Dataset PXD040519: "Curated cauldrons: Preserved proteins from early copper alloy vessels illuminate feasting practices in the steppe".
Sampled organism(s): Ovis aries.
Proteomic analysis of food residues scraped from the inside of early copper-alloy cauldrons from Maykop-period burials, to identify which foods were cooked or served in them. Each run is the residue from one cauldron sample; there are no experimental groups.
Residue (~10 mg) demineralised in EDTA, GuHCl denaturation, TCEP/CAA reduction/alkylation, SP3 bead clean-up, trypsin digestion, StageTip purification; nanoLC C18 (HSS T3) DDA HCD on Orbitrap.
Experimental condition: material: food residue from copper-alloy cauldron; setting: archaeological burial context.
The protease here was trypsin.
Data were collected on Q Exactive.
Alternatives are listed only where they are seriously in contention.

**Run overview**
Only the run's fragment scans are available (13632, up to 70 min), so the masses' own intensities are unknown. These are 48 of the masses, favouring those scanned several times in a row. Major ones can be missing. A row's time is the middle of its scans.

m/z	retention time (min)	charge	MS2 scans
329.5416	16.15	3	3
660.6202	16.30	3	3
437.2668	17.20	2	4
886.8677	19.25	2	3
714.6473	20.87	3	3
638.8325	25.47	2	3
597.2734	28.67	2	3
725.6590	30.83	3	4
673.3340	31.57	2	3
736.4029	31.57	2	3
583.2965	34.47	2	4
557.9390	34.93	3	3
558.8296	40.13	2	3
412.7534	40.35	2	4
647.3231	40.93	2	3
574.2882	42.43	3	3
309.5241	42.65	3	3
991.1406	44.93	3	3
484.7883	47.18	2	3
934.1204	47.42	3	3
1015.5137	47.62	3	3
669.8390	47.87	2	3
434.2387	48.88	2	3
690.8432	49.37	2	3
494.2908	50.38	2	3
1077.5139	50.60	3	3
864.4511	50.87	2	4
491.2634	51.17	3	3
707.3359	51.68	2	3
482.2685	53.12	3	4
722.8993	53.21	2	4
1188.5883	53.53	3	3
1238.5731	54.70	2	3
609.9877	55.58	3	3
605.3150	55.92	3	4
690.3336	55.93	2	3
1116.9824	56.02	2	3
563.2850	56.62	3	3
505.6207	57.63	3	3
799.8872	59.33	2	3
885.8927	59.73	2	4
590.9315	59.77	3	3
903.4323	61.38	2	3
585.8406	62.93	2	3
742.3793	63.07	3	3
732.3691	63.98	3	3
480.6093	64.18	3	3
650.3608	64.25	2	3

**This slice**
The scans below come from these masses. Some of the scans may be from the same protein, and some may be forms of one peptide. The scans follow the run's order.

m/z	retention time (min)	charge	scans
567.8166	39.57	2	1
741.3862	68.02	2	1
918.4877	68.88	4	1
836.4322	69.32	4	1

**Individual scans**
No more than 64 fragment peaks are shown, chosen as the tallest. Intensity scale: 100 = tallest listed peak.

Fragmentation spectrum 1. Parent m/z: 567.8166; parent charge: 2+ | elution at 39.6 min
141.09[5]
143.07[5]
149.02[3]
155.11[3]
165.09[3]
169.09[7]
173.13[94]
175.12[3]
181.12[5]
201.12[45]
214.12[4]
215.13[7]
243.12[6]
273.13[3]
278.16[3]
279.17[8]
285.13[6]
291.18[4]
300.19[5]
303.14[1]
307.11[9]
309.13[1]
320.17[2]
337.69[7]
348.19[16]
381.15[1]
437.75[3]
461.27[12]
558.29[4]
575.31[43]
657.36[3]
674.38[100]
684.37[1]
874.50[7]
Candidates, best first: none found

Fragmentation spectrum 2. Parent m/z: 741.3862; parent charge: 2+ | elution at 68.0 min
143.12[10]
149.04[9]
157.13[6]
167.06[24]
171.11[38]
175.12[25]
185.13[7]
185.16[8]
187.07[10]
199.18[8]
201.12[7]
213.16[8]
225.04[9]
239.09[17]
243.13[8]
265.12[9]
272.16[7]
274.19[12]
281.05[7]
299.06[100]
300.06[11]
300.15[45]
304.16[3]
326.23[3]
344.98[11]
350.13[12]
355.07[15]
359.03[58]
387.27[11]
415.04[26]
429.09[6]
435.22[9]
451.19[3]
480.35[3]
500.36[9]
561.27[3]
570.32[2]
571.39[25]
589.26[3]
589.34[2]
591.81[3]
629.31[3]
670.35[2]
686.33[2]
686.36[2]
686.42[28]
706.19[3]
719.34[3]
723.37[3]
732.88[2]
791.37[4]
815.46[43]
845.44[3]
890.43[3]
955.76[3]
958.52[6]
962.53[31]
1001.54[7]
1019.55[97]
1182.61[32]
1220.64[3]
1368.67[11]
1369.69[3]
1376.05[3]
Candidates, best first:
1) LGEYGFQ(deam)N(deam)ALIVR [near certain, 99%]
Peak assignments: 143.12 is a2 | 157.13 is int. AL-CO | 171.11 is b2 | 175.12 is y1 | 185.13 is int. AL | 185.16 is int. IV-CO | 187.07 is int. GE | 213.16 is int. IV | 272.16 is a3 | 274.19 is y2 | 300.15 is b3 | 350.13 is int. GEY | 387.27 is y3 | 500.36 is y4 | 571.39 is y5 | 591.81 is y10 2+ | 686.42 is y6 | 815.46 is y7 | 962.53 is y8 | 1019.55 is y9 | 1182.61 is y10 | 1368.67 is y12

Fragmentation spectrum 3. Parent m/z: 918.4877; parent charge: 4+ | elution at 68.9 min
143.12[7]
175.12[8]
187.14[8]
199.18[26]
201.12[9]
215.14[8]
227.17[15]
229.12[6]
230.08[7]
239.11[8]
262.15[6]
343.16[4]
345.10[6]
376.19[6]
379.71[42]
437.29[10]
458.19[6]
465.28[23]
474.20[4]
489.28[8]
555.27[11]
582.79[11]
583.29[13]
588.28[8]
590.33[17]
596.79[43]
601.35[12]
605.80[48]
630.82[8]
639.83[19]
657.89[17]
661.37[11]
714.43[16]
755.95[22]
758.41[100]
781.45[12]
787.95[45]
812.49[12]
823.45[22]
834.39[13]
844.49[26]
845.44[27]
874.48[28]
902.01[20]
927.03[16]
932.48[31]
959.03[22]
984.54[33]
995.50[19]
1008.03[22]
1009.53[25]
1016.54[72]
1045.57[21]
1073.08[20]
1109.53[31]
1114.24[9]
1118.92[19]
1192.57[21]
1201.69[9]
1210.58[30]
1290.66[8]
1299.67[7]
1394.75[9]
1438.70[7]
Candidates, best first:
1) EPVALQPIENAHVLLYLGDSVTTDHISPAGSIARS [toss-up, 60%]
Peak assignments: 262.15 is y2 | 379.71 is y8 2+ | 590.33 is y6 | 661.37 is y7 | 758.41 is y8 | 845.44 is y9 | 1290.66 is y25 2+ | 1299.67 is b12

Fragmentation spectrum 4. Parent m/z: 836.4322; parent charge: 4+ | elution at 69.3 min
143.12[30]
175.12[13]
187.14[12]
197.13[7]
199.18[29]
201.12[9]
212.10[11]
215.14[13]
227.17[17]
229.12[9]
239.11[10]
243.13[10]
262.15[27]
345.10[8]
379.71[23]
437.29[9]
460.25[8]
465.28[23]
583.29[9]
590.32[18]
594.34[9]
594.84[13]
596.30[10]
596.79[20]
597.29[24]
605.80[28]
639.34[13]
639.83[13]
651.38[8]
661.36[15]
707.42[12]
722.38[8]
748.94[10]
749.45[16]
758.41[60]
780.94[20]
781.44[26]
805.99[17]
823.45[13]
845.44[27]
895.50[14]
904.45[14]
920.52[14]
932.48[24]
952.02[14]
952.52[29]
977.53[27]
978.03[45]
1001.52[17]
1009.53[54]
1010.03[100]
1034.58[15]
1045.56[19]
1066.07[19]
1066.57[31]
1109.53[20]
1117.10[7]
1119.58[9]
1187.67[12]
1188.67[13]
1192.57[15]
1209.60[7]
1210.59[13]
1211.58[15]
Candidates, best first:
1) LLIPSTRMSDAGKYTVVAGGNMSSANLFVEGR at M+1 [toss-up, 40%]
Peak assignments: 175.12 is y1 | 199.18 is a2 | 227.17 is b2 | 460.25 is y4 | 596.79 is y11-H2O 2+ | 597.29 is y11-NH3 2+ | 605.80 is y11 2+ | 895.50 is b8-NH3 | 952.52 is b18 2+ | 1009.53 is b20 2+ | 1010.03 is b20 2+ iso1 | 1192.57 is y11-H2O | 1210.59 is y11

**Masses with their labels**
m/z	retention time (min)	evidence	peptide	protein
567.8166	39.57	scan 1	not assigned	-
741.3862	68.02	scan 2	LGEYGFQ(deam)N(deam)ALIVR	ALB of Bos taurus, a contaminant
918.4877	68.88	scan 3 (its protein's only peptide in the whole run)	EPVALQPIENAHVLLYLGDSVTTDHISPAGSIARS (uncertain)	Hydroxylysine kinase (A0A835ZYP2), if the peptide is right (rests on one peptide)
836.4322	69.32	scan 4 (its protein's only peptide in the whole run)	LLIPSTRMSDAGKYTVVAGGNMSSANLFVEGR at M+1 (only a guess)	TTN, if the peptide is right (rests on one peptide)